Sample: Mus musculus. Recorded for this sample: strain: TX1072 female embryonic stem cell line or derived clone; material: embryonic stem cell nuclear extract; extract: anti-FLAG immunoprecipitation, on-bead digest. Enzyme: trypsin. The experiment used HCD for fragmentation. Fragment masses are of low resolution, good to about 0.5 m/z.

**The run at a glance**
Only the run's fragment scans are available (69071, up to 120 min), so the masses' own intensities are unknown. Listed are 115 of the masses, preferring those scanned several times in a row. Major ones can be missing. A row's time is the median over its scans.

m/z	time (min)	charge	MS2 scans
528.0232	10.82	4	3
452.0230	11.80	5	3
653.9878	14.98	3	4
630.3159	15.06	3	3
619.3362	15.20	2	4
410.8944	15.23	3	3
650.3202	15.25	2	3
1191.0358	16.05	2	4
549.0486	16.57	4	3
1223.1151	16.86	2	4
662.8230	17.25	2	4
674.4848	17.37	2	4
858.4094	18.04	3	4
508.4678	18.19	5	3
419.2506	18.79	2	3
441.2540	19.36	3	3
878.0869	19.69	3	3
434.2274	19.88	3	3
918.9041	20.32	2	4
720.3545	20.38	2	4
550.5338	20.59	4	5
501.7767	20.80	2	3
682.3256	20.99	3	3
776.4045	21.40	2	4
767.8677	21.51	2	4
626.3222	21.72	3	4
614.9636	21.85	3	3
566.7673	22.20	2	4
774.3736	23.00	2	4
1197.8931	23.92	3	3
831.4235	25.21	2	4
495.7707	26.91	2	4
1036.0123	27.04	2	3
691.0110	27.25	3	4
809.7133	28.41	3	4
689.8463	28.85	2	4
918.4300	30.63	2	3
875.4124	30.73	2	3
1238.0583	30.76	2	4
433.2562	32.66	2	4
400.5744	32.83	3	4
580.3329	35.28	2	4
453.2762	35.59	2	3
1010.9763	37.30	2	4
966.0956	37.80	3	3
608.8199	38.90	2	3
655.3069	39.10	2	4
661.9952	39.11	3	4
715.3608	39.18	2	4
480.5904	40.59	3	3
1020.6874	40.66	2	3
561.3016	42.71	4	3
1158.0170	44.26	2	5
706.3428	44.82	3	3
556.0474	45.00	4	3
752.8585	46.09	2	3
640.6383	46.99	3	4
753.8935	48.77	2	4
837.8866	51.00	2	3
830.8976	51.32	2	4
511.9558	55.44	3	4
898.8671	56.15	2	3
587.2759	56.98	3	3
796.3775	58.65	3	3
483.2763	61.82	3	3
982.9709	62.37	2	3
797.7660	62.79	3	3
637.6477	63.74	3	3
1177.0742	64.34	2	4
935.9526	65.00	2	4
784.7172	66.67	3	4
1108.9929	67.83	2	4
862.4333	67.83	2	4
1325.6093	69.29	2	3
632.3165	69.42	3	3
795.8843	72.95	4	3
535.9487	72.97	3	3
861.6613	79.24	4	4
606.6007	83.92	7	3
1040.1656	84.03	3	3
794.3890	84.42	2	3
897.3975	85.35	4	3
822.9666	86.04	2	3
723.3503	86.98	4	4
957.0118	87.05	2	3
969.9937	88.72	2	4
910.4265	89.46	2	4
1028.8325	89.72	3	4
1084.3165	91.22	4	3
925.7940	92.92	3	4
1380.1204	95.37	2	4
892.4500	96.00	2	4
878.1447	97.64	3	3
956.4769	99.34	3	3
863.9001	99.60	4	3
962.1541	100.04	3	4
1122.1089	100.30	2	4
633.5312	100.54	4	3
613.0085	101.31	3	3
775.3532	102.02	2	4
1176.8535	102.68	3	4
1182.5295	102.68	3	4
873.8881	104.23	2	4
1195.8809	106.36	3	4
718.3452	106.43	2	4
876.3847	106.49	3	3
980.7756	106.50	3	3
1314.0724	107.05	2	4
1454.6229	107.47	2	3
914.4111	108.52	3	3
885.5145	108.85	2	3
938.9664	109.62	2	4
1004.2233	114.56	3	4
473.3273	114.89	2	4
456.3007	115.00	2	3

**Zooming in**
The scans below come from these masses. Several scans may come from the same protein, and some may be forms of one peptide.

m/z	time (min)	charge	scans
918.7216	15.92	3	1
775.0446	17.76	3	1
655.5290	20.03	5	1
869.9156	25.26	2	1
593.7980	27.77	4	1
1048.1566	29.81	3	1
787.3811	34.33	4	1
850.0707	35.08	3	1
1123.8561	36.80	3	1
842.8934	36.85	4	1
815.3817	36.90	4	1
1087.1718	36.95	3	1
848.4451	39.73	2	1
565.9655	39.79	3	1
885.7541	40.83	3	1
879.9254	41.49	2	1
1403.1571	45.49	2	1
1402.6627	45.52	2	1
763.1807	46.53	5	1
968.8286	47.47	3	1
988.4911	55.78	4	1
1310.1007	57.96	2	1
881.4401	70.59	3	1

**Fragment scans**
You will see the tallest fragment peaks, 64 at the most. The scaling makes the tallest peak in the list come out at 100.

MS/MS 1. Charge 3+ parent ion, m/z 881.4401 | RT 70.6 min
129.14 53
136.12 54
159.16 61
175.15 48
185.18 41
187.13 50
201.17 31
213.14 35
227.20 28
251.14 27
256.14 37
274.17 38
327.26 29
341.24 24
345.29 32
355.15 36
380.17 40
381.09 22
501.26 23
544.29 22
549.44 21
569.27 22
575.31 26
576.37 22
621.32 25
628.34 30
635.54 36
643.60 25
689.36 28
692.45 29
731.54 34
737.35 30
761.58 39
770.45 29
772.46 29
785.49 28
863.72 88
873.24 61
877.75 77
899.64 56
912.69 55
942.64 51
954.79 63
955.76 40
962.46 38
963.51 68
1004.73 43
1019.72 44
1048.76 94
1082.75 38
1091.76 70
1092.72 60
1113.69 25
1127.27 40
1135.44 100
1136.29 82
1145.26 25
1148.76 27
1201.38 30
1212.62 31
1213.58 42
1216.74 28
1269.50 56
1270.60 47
Explained peaks:
y1 +R	175.15
y5	549.44
y9	963.51
y11 +HI	1213.58
y17(2+)	899.64
y20(2+) +GLQ	1048.76
y22(2+) +SS	1135.44
b2 +AD	187.13
b3 +S	274.17
b19(2+)	962.46
a2	159.16
a8	689.36
Matches: {"ADSVSSGLQAGDEVIHIN(+0.98)EVALSSSR": "25%", "ADSVSSGLQAGDEVIHINEVALSSSR at M+1": "20%", "ADSVSSGLQ(+0.98)AGDEVIHINEVALSSSR": "20%"}

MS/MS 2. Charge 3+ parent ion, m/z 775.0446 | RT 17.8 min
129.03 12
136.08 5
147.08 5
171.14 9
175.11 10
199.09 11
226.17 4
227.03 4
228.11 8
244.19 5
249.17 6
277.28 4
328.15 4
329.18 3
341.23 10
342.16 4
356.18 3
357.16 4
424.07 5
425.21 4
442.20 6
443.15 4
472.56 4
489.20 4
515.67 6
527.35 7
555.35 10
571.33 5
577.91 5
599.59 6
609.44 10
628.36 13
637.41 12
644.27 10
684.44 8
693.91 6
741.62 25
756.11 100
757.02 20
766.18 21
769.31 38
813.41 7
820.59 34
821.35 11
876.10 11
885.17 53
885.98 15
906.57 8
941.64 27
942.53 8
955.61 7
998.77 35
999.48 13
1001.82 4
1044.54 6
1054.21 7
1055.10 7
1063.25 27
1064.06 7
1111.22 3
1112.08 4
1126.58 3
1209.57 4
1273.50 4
Explained peaks:
y1 +R	175.11
y10(2+)	577.91
y14(2+)	756.11
y15(2+) +E	820.59
y16(2+) +E	885.17
y17(2+) +L	941.64
y18(2+) +N	998.77
y19(2+) +E	1063.25
y20(3+) +P	741.62
b2 +TP	199.09
b3 +E	328.15
b4 +N	442.20
b5 +L	555.35
b6 +E	684.44
b7 +E	813.41
y16-18(2+)	876.10
a2	171.14
y11(2+) or y17(3+)	628.36
precursor-18(3+)	769.31
Matches: {"TPENLEEPSATPNPSRTPTER": "99%"}

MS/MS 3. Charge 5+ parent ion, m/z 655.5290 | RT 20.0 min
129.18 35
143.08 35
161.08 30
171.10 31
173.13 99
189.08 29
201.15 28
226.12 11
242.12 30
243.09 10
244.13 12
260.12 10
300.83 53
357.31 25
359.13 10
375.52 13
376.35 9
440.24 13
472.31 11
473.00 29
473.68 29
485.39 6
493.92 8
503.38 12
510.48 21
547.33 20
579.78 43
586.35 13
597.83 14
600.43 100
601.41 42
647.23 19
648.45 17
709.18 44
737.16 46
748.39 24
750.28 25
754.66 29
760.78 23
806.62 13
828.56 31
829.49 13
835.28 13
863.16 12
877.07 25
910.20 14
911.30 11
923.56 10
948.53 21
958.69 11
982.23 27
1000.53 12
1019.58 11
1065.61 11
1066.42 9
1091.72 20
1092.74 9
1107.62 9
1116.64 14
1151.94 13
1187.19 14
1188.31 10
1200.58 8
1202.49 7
Explained peaks:
y4	503.38
y5 +P	600.43
y5(2+)	300.83
y6(2+) +L	357.31
y7 +D	828.56
y9(2+) +SA	493.92
y11(2+) +GN	579.78
y16(2+)	863.16
y21(2+)	1091.72
y25(3+)	877.07
y27(3+) +DV	948.53
b2 +ST	189.08
b3 +A	260.12
b6 +ATD	547.33
y1-18	129.18
y4-18	485.39
b2-18	171.10
b3-18	242.12
a2	161.08
y5 13C	601.41
y7 13C	829.49
Matches: {"STAATDVNGFKPSGSENPKNNGNSADLPLSRK": "99%"}

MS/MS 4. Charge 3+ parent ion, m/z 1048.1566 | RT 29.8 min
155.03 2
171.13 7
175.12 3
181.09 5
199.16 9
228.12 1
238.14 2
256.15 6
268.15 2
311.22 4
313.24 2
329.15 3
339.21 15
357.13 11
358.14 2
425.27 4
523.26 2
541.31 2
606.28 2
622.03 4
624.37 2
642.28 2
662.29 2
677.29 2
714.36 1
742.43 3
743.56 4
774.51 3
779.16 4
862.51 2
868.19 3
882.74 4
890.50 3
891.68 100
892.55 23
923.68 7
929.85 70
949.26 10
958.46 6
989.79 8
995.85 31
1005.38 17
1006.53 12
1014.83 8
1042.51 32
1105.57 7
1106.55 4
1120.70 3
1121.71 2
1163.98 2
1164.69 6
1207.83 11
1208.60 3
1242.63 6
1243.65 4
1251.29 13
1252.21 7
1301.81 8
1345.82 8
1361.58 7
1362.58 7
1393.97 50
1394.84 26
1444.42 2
Explained peaks:
y1 +R	175.12
y3 +HL	425.27
y6 +STE	742.43
y8 +SE	958.46
y9 +F	1105.57
y10 +H	1242.63
y10(2+)	622.03
y13(2+) +GSV	743.56
y14(2+) +A	779.16
y16(2+) +PK	891.68
y17(2+) +D	949.26
y20(2+) +DLD	1120.70
y21(2+) +S	1163.98
y22(2+) +S	1207.83
y23(2+) +S	1251.29
y24(2+) +T	1301.81
y24(3+)	868.19
y26(2+) +PS	1393.97
y26(3+)	929.85
y27(2+) +T	1444.42
y28(3+) +P	995.85
y29(3+) +G	1014.83
b3 +TGP	256.15
b4 +T	357.13
b6 +PS	541.31
b7 +T	642.28
b14	1361.58
b3-18	238.14
b4-18	339.21
b6-18	523.26
a4	329.15
precursor-18(3+)	1042.51
b4 13C	358.14
y9 13C	1106.55
y10 13C	1243.65
b14 13C	1362.58
Matches: {"TGPTPSTSSSDLDDPKAGSVHFSESTEHLR": "98%"}

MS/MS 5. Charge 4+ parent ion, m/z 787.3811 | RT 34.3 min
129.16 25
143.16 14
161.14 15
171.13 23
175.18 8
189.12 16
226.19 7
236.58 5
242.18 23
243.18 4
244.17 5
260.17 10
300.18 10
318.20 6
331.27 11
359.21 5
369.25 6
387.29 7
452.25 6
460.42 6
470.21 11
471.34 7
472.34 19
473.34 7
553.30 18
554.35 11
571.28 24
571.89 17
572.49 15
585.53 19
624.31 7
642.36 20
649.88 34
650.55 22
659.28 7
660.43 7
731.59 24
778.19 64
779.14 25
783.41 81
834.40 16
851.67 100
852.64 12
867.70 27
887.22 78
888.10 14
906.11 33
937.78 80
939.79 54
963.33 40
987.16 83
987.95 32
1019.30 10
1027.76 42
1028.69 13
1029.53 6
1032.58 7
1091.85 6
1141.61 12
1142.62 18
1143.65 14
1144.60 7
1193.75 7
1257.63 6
Against scan 3, the neutral mass is about 127.11 Da lighter. Recurring here: scan 3's b2 and b3. Moved by the same mass, divided by the ion's charge: that scan's y21(2+) to 1027.76 (y20(2+) here), y27(3+) to 906.11 (y26(3+) here).
Explained peaks:
y1 +R	175.18
y4 +PLS	472.34
y4(2+)	236.58
y5 +L	585.53
y12	1257.63
y18(3+)	624.31
y20(2+) +PS	1027.76
y21(2+) +K	1091.85
y23(2+) +GF	1193.75
y25(3+) +VN(+0.98)	867.70
y26(3+) +D	906.11
y27(3+) +T	939.79
y28(3+) +A	963.33
y29(3+) +A	987.16
b2 +ST	189.12
b3 +A	260.17
b4 +A	331.27
y2-18	244.17
b2-18	171.13
b3-18	242.18
a2	161.14
y4 13C	473.34
Matches: {"STAATDVN(+0.98)GFKPSGSENPKNNGNSADLPLSR": "55%", "STAATDVNGFKPSGSEN(+0.98)PKNNGNSADLPLSR": "10%", "STAATDVNGFKPSGSENPKNN(+0.98)GNSADLPLSR": "10%"}

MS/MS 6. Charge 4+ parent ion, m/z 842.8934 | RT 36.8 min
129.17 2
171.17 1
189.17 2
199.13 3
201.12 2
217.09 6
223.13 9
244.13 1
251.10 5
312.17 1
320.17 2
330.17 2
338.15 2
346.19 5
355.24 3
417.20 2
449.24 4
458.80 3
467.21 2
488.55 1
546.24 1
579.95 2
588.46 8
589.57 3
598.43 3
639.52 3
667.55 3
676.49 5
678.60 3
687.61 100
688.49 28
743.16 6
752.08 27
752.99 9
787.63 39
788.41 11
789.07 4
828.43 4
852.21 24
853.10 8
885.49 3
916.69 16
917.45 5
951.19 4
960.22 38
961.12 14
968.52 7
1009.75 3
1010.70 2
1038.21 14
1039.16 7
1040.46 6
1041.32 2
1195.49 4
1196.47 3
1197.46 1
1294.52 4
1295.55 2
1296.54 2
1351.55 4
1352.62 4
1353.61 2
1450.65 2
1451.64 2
Explained peaks:
y11(2+)	588.46
y13(2+) +PT	687.61
y14(2+) +E	752.08
y15(2+) +A	787.63
y16(2+) +E	852.21
y17(2+) +E	916.69
y18(2+) +S	960.22
y19(2+) +V	1009.75
b2 +SY	251.10
b3 +S	338.15
b4 +E	467.21
b10	1195.49
b10(2+)	598.43
b11 +V	1294.52
b12 +G	1351.55
b12(2+)	676.49
b13 +V	1450.65
b3-18	320.17
b4-18	449.24
a2	223.13
y20(2+) or b19-18(2+)	1038.21
b10 13C	1196.47
b11 13C	1295.55
b12 13C	1352.62
b13 13C	1451.64
Matches: {"SYSEPEKMNEVGVSEEAEPTPCGPPRPAQPR": "90%"}

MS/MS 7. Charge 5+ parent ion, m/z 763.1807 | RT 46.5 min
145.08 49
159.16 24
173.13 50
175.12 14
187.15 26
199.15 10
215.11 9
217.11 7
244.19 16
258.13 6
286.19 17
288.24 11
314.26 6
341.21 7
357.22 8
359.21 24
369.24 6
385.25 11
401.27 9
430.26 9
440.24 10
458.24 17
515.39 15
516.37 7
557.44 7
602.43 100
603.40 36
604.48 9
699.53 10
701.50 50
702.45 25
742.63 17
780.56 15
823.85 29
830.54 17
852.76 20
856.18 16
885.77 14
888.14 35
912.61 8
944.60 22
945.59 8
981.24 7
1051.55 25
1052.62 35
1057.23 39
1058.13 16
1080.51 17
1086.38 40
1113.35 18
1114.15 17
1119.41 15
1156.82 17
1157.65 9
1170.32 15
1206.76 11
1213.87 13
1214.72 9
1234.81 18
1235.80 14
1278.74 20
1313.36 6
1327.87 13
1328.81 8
Explained peaks:
y1 +R	175.12
y2 +L	288.24
y3 +I	401.27
y4 +N	515.39
y4(2+)	258.13
y5 +S	602.43
y6 +V	701.50
y7 +E	830.54
y8 +N	944.60
b2 +TA	173.13
b3 +A	244.19
b4 +D	359.21
b5 +V	458.24
b6 +V	557.44
b4-18	341.21
b5-18	440.24
b12-18	1052.62
a2	145.08
a5	430.26
y28(3+) or y18-18(2+)	1057.23
y4 13C	516.37
y5 13C	603.40
y6 13C	702.45
y8 13C	945.59
Matches: {"TAADVVSPGANSVDRLQRPKEESSEDENEVSNILR": "90%"}

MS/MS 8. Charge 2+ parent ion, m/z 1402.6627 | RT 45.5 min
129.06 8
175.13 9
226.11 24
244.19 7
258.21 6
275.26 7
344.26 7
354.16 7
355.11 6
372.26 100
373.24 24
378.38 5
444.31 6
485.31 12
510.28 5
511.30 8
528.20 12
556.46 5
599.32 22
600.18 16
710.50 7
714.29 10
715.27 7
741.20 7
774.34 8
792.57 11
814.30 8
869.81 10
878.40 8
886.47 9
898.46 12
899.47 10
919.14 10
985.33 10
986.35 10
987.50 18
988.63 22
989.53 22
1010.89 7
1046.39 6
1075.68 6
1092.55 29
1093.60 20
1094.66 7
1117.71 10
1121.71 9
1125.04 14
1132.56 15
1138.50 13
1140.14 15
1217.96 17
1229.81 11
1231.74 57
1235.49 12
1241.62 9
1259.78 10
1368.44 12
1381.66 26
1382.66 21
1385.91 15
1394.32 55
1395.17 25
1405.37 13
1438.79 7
Explained peaks:
y2 +QK	275.26
y3 +P	372.26
y4 +L	485.31
y5 +N	599.32
y6 +D	714.29
y8 +AT	886.47
y9 +T	987.50
y11 +LE	1229.81
b4	344.26
b6 +PS	528.20
b9 +PSW	898.46
b10 +S	985.33
b12 +QQ	1241.62
y1-18	129.06
y2-17	258.21
y3-18	354.16
b3-17	226.11
b6-18	510.28
b6-17	511.30
y3 13C	373.24
Matches: {"GKGTPSPSWSQQCSGSLETATDNLPQK": "99%"}

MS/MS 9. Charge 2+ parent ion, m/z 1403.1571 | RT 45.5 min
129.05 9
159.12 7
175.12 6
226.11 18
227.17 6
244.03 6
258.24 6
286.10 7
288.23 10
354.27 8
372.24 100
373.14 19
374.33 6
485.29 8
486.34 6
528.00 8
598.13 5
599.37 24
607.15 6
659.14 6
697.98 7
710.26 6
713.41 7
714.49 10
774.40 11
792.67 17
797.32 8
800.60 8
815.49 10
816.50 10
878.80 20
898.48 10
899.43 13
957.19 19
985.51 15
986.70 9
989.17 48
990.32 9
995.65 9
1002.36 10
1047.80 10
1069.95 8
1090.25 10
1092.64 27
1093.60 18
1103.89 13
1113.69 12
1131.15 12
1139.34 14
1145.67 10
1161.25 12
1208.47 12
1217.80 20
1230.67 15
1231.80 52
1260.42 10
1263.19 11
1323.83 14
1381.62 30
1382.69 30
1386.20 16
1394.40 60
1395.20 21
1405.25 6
Explained peaks:
y3 +PQK	372.24
y4 +L	485.29
y5 +N	599.37
y6 +D	714.49
y7 +T	815.49
y19(2+)	1047.80
y23(2+)	1231.80
b9	898.48
b10 +S	985.51
b11 +Q	1113.69
b23(2+)	1161.25
b24(2+) +L	1217.80
y1-18	129.05
y2-17	258.24
y3-18	354.27
b3-17	226.11
b7-18	607.15
precursor-18(2+)	1394.40
immonium W	159.12
y3 13C	373.14
b10 13C	986.70
Matches: {"GKGTPSPSWSQQ(+0.98)CSGSLETATDNLPQK": "40%", "GKGTPSPSWSQ(+0.98)QCSGSLETATDNLPQK": "5%"}

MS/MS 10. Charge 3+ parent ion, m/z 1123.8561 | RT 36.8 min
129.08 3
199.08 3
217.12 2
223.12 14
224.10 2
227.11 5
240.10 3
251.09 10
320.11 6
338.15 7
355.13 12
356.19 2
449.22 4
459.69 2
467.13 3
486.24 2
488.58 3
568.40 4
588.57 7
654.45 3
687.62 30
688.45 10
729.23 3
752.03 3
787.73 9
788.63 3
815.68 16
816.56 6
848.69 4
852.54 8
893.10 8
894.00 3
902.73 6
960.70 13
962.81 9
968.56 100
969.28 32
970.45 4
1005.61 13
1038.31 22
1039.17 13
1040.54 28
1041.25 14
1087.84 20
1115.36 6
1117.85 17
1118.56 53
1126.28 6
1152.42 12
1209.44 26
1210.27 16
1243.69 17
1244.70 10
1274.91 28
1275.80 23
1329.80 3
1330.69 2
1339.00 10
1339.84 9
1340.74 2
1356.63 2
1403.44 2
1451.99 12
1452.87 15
Explained peaks:
y5	568.40
y8(2+) +PPR	459.69
y11(2+) +PCG	588.57
y13(2+) +PT	687.62
y14(2+) +E	752.03
y15(2+) +A	787.73
y21(2+)	1087.84
y22(2+) +E	1152.42
y23(2+) +N	1209.44
y25(2+) +KM	1339.00
y25(3+)	893.10
y26(2+) +E	1403.44
y27(2+) +P	1451.99
y27(3+)	968.56
y29(3+) +SE	1040.54
b2 +SY	251.09
b3 +S	338.15
b4 +E	467.13
y13-17	1356.63
y25-18(2+)	1329.80
b3-18	320.11
b4-18	449.22
a2	223.12
y24(2+) or b24(2+)	1274.91
precursor-18(3+)	1117.85
Matches: {"SYSEPEKMNEVGVSEEAEPTPCGPPRPAQPR at M+1": "35%", "SYSEPEKMNEVGVSEEAEPTPCGPPRPAQ(+0.98)PR": "10%"}

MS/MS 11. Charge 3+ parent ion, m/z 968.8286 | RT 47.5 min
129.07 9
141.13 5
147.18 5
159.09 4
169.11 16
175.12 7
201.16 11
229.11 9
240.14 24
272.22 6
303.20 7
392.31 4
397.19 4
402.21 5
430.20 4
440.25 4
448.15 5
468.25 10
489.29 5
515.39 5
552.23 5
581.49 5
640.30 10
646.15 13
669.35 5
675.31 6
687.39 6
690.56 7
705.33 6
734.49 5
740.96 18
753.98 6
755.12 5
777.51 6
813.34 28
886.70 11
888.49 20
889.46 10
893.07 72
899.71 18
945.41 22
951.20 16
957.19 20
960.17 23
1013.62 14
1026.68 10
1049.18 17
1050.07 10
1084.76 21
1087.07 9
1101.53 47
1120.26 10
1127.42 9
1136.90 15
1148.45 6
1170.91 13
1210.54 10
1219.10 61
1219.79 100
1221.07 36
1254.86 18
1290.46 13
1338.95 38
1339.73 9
Explained peaks:
y1 +R	175.12
y2 +P	272.22
y13(2+)	690.56
y14(2+) +T	740.96
y17(2+) +TTD	899.71
y18(2+) +D	957.19
y19(2+) +L	1013.62
y20(2+) +A	1049.18
y21(2+) +A	1084.76
y22(2+) +A	1120.26
y23(2+) +T	1170.91
y24(2+) +P	1219.10
y24(3+)	813.34
y25(2+) +A	1254.86
y26(2+) +A	1290.46
y27(2+) +P	1338.95
y27(3+)	893.07
b2 +VE	229.11
b4 +PA	397.19
b5 +A	468.25
a2	201.16
Matches: {"VEPAAPTAAALDTTDTPGTPAATEQVRPR": "99%"}

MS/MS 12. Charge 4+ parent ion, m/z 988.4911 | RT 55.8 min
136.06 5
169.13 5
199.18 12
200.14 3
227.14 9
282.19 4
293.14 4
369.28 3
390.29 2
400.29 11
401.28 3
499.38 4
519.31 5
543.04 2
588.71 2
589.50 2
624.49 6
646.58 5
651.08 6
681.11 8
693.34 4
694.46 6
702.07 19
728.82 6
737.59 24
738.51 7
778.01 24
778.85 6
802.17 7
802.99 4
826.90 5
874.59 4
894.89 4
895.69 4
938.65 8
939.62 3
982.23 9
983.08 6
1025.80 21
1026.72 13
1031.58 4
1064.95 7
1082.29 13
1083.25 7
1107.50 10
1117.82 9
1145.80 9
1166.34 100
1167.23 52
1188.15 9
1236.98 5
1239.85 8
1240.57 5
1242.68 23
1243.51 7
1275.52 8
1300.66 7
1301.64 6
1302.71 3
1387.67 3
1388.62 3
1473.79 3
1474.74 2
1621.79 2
Explained peaks:
y3 +PRK	400.29
y4 +V	499.38
y12	1300.66
y12(2+)	651.08
y13 +S	1387.67
y13(2+)	694.46
y18(2+)	938.65
y19(2+) +S	982.23
y20(2+) +S	1025.80
y22(2+) +AL	1117.82
y23(2+) +P	1166.34
y23(3+)	778.01
y24(2+) +F	1239.85
y24(3+)	826.90
y25(2+) +A	1275.52
y31(3+)	1107.50
y33(3+) +EI	1188.15
y34(3+) +Y	1242.68
b2 +LL	227.14
b3 +Y	390.29
b4 +E	519.31
b9	1145.80
b11(2+) +EQ	702.07
b12 +A	1473.79
b12(2+)	737.59
a2	199.18
y21(2+) or b19(2+)	1082.29
immonium Y	136.06
y3 13C	401.28
y12 13C	1301.64
y13 13C	1388.62
b12 13C	1474.74
Matches: {"LLYEIQNRDEQAFPALSSSSVSQSPSQNSNACVPRK": "99%"}

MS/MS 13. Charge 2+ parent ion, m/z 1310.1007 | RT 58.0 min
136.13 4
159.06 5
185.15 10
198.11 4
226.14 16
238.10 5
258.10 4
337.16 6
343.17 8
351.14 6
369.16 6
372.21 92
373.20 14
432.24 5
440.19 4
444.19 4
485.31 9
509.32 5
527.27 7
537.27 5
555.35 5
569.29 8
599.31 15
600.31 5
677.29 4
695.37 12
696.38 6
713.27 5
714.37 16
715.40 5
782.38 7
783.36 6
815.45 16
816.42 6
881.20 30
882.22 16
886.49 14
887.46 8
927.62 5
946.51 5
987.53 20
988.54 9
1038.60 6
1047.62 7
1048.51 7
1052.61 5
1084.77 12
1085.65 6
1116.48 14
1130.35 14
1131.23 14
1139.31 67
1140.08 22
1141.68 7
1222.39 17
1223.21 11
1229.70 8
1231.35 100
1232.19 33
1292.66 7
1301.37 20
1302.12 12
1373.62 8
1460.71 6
Relative to scan 8, this peptide measures about 185.12 Da lighter. Recurring here: that scan's y3, y4, y5, y6, y8, y9 and y11. Shifted by that mass: that scan's b6 to 343.17 (b4 here), b9 to 713.27 (b7 here).
Explained peaks:
y3 +PQK	372.21
y4 +L	485.31
y5 +N	599.31
y6 +D	714.37
y7 +T	815.45
y8 +A	886.49
y9 +T	987.53
y10 +E	1116.48
y11 +L	1229.70
y13 +GS	1373.62
y14 +S	1460.71
y21(2+)	1139.31
y23(2+) +PS	1231.35
b4	343.17
b5 +P	440.19
b6 +S	527.27
b7 +W	713.27
y2-17	258.10
b3-18	238.10
b6-18	509.32
b7-18	695.37
precursor-18(2+)	1301.37
y3 13C	373.20
y5 13C	600.31
y6 13C	715.40
y7 13C	816.42
y8 13C	887.46
y9 13C	988.54
Matches: {"GTPSPSWSQQCSGSLETATDNLPQK": "99%"}

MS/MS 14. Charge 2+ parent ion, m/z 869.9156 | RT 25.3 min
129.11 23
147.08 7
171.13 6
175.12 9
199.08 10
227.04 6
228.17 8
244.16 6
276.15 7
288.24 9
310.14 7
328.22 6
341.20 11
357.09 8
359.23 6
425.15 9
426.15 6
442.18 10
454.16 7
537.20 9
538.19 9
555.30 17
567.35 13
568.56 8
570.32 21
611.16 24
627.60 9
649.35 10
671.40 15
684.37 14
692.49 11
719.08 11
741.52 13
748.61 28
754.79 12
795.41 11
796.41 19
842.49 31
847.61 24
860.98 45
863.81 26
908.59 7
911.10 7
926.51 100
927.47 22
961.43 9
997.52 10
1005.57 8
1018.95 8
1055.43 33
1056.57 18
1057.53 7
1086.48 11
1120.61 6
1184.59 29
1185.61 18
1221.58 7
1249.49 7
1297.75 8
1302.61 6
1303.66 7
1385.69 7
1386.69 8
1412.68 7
Against scan 2, the neutral mass is about 584.30 Da lighter. Shared peaks include scan 2's b2, b3, b4, b5, b6 and y1. Shifted by that mass, divided by the ion's charge: scan 2's y17(2+) to 649.35 (y12(2+) here).
Explained peaks:
y1 +R	175.12
y3 +PS	359.23
y5 +PN	570.32
y6 +T	671.40
y9 +PSA	926.51
y10 +E	1055.43
y11 +E	1184.59
y12 +L	1297.75
y12(2+)	649.35
b2 +TP	199.08
b3 +E	328.22
b4 +N	442.18
b5 +L	555.30
b6 +E	684.37
b9 +EPS	997.52
y2-18	244.16
y3-18	341.20
y9-18	908.59
b3-18	310.14
b4-17	425.15
b5-18	537.20
b7-18	795.41
b7-17	796.41
b12-17	1249.49
a2	171.13
precursor-18(2+)	860.98
y9 13C	927.47
y10 13C	1056.57
y11 13C	1185.61
Matches: {"TPENLEEPSATPNPSR": "99%"}

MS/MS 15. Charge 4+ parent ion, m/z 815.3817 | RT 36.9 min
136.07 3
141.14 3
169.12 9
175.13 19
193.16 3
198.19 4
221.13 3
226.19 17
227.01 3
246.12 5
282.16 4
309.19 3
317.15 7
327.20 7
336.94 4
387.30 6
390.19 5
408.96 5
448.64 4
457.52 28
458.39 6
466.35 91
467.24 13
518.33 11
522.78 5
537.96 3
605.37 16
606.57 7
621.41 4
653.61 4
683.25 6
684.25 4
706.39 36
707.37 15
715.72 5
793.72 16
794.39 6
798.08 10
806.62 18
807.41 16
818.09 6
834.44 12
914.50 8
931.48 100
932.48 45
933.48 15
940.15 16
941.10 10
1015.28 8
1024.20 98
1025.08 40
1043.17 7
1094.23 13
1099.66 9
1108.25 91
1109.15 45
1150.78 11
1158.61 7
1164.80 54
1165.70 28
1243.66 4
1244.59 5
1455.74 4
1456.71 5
Explained peaks:
y1 +R	175.13
y3 +SQ	390.19
y5 +GA	518.33
y6 +S	605.37
y7 +T	706.39
y8 +Q	834.44
y9 +P	931.48
y9(2+)	466.35
y10(2+) +L	522.78
b2 +MN	246.12
b3 +A	317.15
b17(2+)	940.15
b19(2+) +PA	1024.20
b21(2+) +PA	1108.25
b22(2+) +L	1164.80
y22-18(2+)	1150.78
b19-18(2+) or b19-17(2+)	1015.28
immonium Y	136.07
y6 13C	606.57
y7 13C	707.37
y9 13C	932.48
Matches: {"MNAVDSVHSADSRYEESPAPALPQTSGASQR": "99%"}

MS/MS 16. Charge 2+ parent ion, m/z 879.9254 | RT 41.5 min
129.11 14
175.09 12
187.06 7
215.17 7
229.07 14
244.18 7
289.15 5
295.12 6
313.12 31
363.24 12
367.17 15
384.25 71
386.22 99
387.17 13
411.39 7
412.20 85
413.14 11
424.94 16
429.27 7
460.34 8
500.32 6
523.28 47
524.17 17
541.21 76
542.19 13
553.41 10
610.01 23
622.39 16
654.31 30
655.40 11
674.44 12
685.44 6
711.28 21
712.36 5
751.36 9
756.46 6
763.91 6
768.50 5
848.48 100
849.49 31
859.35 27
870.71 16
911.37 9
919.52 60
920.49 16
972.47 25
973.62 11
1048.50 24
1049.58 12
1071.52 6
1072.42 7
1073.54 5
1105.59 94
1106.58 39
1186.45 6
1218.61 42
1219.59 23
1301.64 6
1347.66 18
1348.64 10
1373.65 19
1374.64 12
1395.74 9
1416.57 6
Explained peaks:
y1 +R	175.09
y3 +GG	289.15
y4 +P	386.22
y5 +H	523.28
y6 +V	622.39
y7 +E	751.36
y8 +P	848.48
y8(2+)	424.94
y9 +A	919.52
y9(2+)	460.34
y10 +E	1048.50
y11 +G	1105.59
y11(2+)	553.41
y12 +L	1218.61
y12(2+)	610.01
y13 +E	1347.66
y13(2+)	674.44
b3 +(-17.03)-QSN	313.12
b4 +V	412.20
b5 +E	541.21
b6 +L	654.31
b7 +G	711.28
b9 +EA	911.37
b13	1373.65
y2-17	215.17
b3-18	295.12
a4	384.25
y4 13C	387.17
b4 13C	413.14
b5 13C	542.19
b6 13C	655.40
b7 13C	712.36
y8 13C	849.49
y9 13C	920.49
y10 13C	1049.58
y11 13C	1106.58
y13 13C	1348.64
b13 13C	1374.64
Matches: {"(-17.03)-QSNVELGEAPEVHPGGR": "99%"}

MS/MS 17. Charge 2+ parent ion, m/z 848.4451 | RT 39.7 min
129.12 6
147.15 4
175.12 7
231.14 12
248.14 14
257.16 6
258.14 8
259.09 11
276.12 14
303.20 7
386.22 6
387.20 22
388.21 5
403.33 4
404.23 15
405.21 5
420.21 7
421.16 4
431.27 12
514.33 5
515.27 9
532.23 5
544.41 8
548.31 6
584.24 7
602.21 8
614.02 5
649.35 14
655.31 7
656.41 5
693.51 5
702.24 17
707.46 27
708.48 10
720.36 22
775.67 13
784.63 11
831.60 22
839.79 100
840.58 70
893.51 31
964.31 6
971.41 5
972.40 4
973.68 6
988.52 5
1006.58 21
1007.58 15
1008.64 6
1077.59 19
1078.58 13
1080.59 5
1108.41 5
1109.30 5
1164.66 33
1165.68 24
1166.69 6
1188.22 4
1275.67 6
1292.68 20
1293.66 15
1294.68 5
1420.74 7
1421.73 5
Explained peaks:
y1 +K	147.15
y2 +R	303.20
y3 +Q	431.27
y4 +I	544.41
y5 +Y	707.46
y7 +AD	893.51
y8 +L	1006.58
y9 +A	1077.59
y10 +S	1164.66
y11 +Q	1292.68
y12 +Q	1420.74
y13(2+) +F	784.63
b2 +QF	276.12
b3 +Q	404.23
b4 +Q	532.23
y1-18	129.12
y8-18	988.52
y11-17	1275.67
b2-18	258.14
b2-17	259.09
b3-18	386.22
b3-17	387.20
b4-18	514.33
b4-17	515.27
b5-17	602.21
b9-18	971.41
a2	248.14
y13-18(2+) or b13(2+)	775.67
precursor-18(2+)	839.79
b3-17 13C	388.21
b3 13C	405.21
y5 13C	708.48
y8 13C	1007.58
y9 13C	1078.58
y10 13C	1165.68
y11 13C	1293.66
y12 13C	1421.73
Matches: {"QFQQSALADYIQRK": "99%"}

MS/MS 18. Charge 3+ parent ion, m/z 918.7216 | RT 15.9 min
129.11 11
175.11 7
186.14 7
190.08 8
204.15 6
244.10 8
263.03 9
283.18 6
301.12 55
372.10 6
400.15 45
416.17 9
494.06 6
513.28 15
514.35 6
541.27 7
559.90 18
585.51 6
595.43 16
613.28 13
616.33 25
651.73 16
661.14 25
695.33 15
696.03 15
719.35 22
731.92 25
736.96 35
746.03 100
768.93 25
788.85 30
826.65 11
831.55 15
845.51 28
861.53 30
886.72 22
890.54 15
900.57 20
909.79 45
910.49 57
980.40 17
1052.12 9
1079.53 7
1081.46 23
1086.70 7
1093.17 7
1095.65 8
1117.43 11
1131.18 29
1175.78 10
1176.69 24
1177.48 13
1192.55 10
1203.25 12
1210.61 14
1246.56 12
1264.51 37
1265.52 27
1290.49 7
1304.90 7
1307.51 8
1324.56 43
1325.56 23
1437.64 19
Explained peaks:
y2 +DE	263.03
y5 +SGS	494.06
y13	1264.51
b3 +RRS	400.15
b9(2+)	559.90
b11(2+) +LA	651.73
b12(2+) +S	695.33
b13(2+) +T	746.03
b16(2+) +PPS	886.72
b19(2+) +SED	1052.12
b20(2+) +S	1095.65
b21(2+) +A	1131.18
b23(2+) +SG	1203.25
b24(2+) +S	1246.56
b24(3+)	831.55
y25-18(2+)	1290.49
b13-18(2+)	736.96
b20-18(2+)	1086.70
a1	129.11
a3	372.10
b10(2+) or a5	616.33
y13 13C	1265.52
Matches: {"RRSEDSEEELASTPPSSEDSASGSDE": "90%"}

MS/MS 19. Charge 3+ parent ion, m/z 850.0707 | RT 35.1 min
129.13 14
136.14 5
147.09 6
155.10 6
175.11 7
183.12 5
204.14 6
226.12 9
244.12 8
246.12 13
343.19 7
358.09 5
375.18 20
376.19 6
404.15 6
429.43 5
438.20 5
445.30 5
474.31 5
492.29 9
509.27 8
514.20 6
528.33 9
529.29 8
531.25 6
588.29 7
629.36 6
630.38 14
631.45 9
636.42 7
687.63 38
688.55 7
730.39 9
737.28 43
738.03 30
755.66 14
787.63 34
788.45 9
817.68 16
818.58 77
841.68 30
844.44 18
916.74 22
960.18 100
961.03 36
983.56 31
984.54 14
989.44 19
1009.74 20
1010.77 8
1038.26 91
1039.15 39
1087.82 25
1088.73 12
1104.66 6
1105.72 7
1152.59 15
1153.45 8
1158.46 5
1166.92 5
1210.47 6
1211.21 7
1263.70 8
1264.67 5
Relative to scan 6, this peptide measures about 820.35 Da lighter. The peaks in common include scan 6's y17(2+), y18(2+) and y19(2+). Shifted by that mass: scan 6's b10 to 375.18 (b3 here), b11 to 474.31 (b4 here), b12 to 531.25 (b5 here), b13 to 630.38 (b6 here).
Explained peaks:
y1 +R	175.11
y17(2+)	916.74
y18(2+) +S	960.18
y19(2+) +V	1009.74
y20(2+) +G	1038.26
y21(2+) +V	1087.82
b2 +MN	246.12
b3 +E	375.18
b4 +V	474.31
b5 +G	531.25
b6 +V	630.38
b3-17	358.09
b5-17	514.20
y13(2+) or b13(2+)	687.63
y15(2+) or b15(2+)	787.63
precursor-18(3+)	844.44
b3 13C	376.19
Matches: {"MNEVGVSEEAEPTPCGPPRPAQPR": "99%"}

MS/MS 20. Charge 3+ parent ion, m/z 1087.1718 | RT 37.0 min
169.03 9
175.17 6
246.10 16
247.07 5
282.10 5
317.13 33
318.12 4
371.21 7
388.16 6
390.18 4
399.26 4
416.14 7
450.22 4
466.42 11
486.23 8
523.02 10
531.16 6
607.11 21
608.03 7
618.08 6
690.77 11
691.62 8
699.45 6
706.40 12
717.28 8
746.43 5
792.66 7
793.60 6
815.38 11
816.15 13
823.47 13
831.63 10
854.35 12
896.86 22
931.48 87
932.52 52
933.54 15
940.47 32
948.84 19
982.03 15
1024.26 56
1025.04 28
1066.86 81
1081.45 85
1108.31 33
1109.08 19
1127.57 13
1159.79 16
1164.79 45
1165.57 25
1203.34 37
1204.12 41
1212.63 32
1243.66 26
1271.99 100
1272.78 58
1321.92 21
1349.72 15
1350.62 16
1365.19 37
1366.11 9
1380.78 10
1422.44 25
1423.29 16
Explained peaks: none made
Matches: none found

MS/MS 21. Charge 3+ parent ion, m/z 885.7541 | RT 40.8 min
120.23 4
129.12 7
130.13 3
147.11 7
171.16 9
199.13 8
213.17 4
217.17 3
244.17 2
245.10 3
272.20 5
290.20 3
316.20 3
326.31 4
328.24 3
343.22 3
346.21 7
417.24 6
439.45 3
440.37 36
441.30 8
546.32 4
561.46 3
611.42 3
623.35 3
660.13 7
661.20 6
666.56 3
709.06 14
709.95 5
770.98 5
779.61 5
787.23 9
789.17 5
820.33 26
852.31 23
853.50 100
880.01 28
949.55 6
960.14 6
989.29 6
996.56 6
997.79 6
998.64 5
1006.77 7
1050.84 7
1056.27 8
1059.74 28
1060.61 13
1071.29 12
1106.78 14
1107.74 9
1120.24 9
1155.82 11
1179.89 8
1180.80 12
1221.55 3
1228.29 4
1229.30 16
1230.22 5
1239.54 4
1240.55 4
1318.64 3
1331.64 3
Explained peaks:
y1 +K	147.11
y3 +PV	343.22
y4 +P	440.37
y12(2+)	709.06
y19(2+)	1120.24
y20(2+) +A	1155.82
y21(2+) +F	1229.30
y22(3+) +P	852.31
b2 +TP	199.13
b3 +F	346.21
b4 +A	417.24
b5 +E	546.32
b11	1239.54
y1-18	129.12
y3-17	326.31
y6-98	623.35
y18-98(2+)	1006.77
y19-98(2+)	1071.29
y20-98(2+)	1106.78
y21-98(3+)	787.23
b3-18	328.24
b19-98(2+)	1059.74
a2	171.16
precursor-98(3+)	853.50
precursor-18(3+)	880.01
immonium F	120.23
y4 13C	441.30
b11 13C	1240.55
Matches: {"TPFAEDQLHTVPERSPENS(+79.97)PPVK": "80%", "TPFAEDQLHTVPERS(+79.97)PENSPPVK": "20%"}

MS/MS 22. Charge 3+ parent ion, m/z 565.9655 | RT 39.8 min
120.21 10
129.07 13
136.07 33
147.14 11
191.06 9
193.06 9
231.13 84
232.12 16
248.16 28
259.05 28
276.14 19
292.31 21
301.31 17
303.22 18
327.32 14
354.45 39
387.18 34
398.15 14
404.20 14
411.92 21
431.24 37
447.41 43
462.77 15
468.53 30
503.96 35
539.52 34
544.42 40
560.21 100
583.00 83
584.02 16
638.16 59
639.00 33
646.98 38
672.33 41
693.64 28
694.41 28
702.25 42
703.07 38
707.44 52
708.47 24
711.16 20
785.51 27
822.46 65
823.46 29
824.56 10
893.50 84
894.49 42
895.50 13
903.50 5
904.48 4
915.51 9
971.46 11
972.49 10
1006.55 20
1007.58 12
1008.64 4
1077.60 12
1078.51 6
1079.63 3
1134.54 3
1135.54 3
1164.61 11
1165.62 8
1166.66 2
Same neutral mass as scan 17, in a different charge state and at about the same time. Shared peaks include that scan's y2, y3, y4, y5, y7, y8, y9 and y10.
Explained peaks:
y1 +K	147.14
y2 +R	303.22
y3 +Q	431.24
y4 +I	544.42
y5 +Y	707.44
y5(2+)	354.45
y6 +D	822.46
y6(2+)	411.92
y7 +A	893.50
y7(2+)	447.41
y8 +L	1006.55
y8(2+)	503.96
y9 +A	1077.60
y9(2+)	539.52
y10 +S	1164.61
y10(2+)	583.00
y11(2+) +Q	646.98
y12(2+) +Q	711.16
b2 +QF	276.14
b3 +Q	404.20
y1-18	129.07
b2-17	259.05
b3-17	387.18
b6-18	672.33
b9-18	971.46
b10-18	1134.54
a2	248.16
precursor-18(3+)	560.21
immonium F	120.21
immonium Y	136.07
y5 13C	708.47
y6 13C	823.46
y7 13C	894.49
y8 13C	1007.58
y9 13C	1078.51
y10 13C	1165.62
Matches: {"QFQQSALADYIQRK": "99%"}

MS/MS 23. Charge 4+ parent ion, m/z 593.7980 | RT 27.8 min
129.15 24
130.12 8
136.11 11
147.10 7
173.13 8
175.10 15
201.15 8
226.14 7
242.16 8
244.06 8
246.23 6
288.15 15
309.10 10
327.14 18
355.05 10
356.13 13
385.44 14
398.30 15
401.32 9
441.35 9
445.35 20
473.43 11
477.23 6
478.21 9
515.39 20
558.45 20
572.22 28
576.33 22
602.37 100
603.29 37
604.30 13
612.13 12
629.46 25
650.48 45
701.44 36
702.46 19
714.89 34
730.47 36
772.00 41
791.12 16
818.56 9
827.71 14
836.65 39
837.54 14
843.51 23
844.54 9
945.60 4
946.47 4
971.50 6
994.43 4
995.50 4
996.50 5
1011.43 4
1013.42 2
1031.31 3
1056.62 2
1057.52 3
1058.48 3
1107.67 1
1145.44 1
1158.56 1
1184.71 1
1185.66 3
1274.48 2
Compared with scan 7, the neutral mass is about 1439.70 Da lighter. Recurring here: scan 7's y1, y2, y3, y4, y5 and y6.
Explained peaks:
y1 +R	175.10
y2 +L	288.15
y3 +I	401.32
y3(2+)	201.15
y4 +N	515.39
y5 +S	602.37
y6 +V	701.44
b2 +LQ	242.16
b3 +R	398.30
b7(2+)	441.35
b10 +SSE	1184.71
b11(2+) +D	650.48
b12(2+) +E	714.89
b13(2+) +N	772.00
b14(2+) +E	836.65
b4-17	478.21
y5 13C	603.29
y6 13C	702.46
Matches: {"LQRPKEESSEDENEVSNILR": "99%"}

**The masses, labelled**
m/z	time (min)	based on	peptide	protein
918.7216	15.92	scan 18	RRSEDSEEELASTPPSSEDSASGSDE	Ssrp1
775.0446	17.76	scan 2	TPENLEEPSATPNPSRTPTER	Shroom3
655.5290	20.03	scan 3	STAATDVNGFKPSGSENPKNNGNSADLPLSRK	Otud4
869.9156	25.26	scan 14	TPENLEEPSATPNPSR	Shroom3
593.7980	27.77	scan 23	LQRPKEESSEDENEVSNILR	Otud4
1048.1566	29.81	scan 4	TGPTPSTSSSDLDDPKAGSVHFSESTEHLR	Shroom3
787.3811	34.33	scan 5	STAATDVN(+0.98)GFKPSGSENPKNNGNSADLPLSR (uncertain)	Otud4, if the peptide is right
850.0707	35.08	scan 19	MNEVGVSEEAEPTPCGPPRPAQPR	Shroom3
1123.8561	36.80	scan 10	SYSEPEKMNEVGVSEEAEPTPCGPPRPAQPR at M+1 (only a guess)	Shroom3, if the peptide is right
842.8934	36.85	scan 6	SYSEPEKMNEVGVSEEAEPTPCGPPRPAQPR	Shroom3
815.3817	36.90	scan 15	MNAVDSVHSADSRYEESPAPALPQTSGASQR	Shroom3
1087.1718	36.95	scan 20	unassigned	-
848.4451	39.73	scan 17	QFQQSALADYIQRK	Shroom3
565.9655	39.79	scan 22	QFQQSALADYIQRK	Shroom3
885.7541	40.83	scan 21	TPFAEDQLHTVPERSPENS(+79.97)PPVK (site uncertain)	Shroom3
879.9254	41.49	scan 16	(-17.03)-QSNVELGEAPEVHPGGR	a variant or close relative of Shroom3
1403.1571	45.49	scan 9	GKGTPSPSWSQQ(+0.98)CSGSLETATDNLPQK (only a guess)	Shroom3, if the peptide is right
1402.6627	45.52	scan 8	GKGTPSPSWSQQCSGSLETATDNLPQK	Shroom3
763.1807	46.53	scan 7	TAADVVSPGANSVDRLQRPKEESSEDENEVSNILR	Otud4
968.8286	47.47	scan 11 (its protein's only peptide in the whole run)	VEPAAPTAAALDTTDTPGTPAATEQVRPR	Sptbn4 (rests on one peptide)
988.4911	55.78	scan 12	LLYEIQNRDEQAFPALSSSSVSQSPSQNSNACVPRK	Otud4
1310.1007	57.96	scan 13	GTPSPSWSQQCSGSLETATDNLPQK	Shroom3
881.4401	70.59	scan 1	ADSVSSGLQAGDEVIHIN(+0.98)EVALSSSR (only a guess)	a variant or close relative of Shroom3, if the peptide is right

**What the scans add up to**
- Scans 2, 4, 6, 8, 13, 14, 15, 16, 17, 19, 21 and 22: 11 peptides of Protein Shroom3 (Shroom3, Q9QXN0) or of its close relatives. Scans 1, 9 and 10 may belong here too.
- Scans 3, 7, 12 and 23: 4 peptides of OTU domain-containing protein 4 (Otud4, B2RRE7). These scans cover residues 213-244, 457-492 and 994-1028 of its 1107 residues. Scan 5 may belong here too.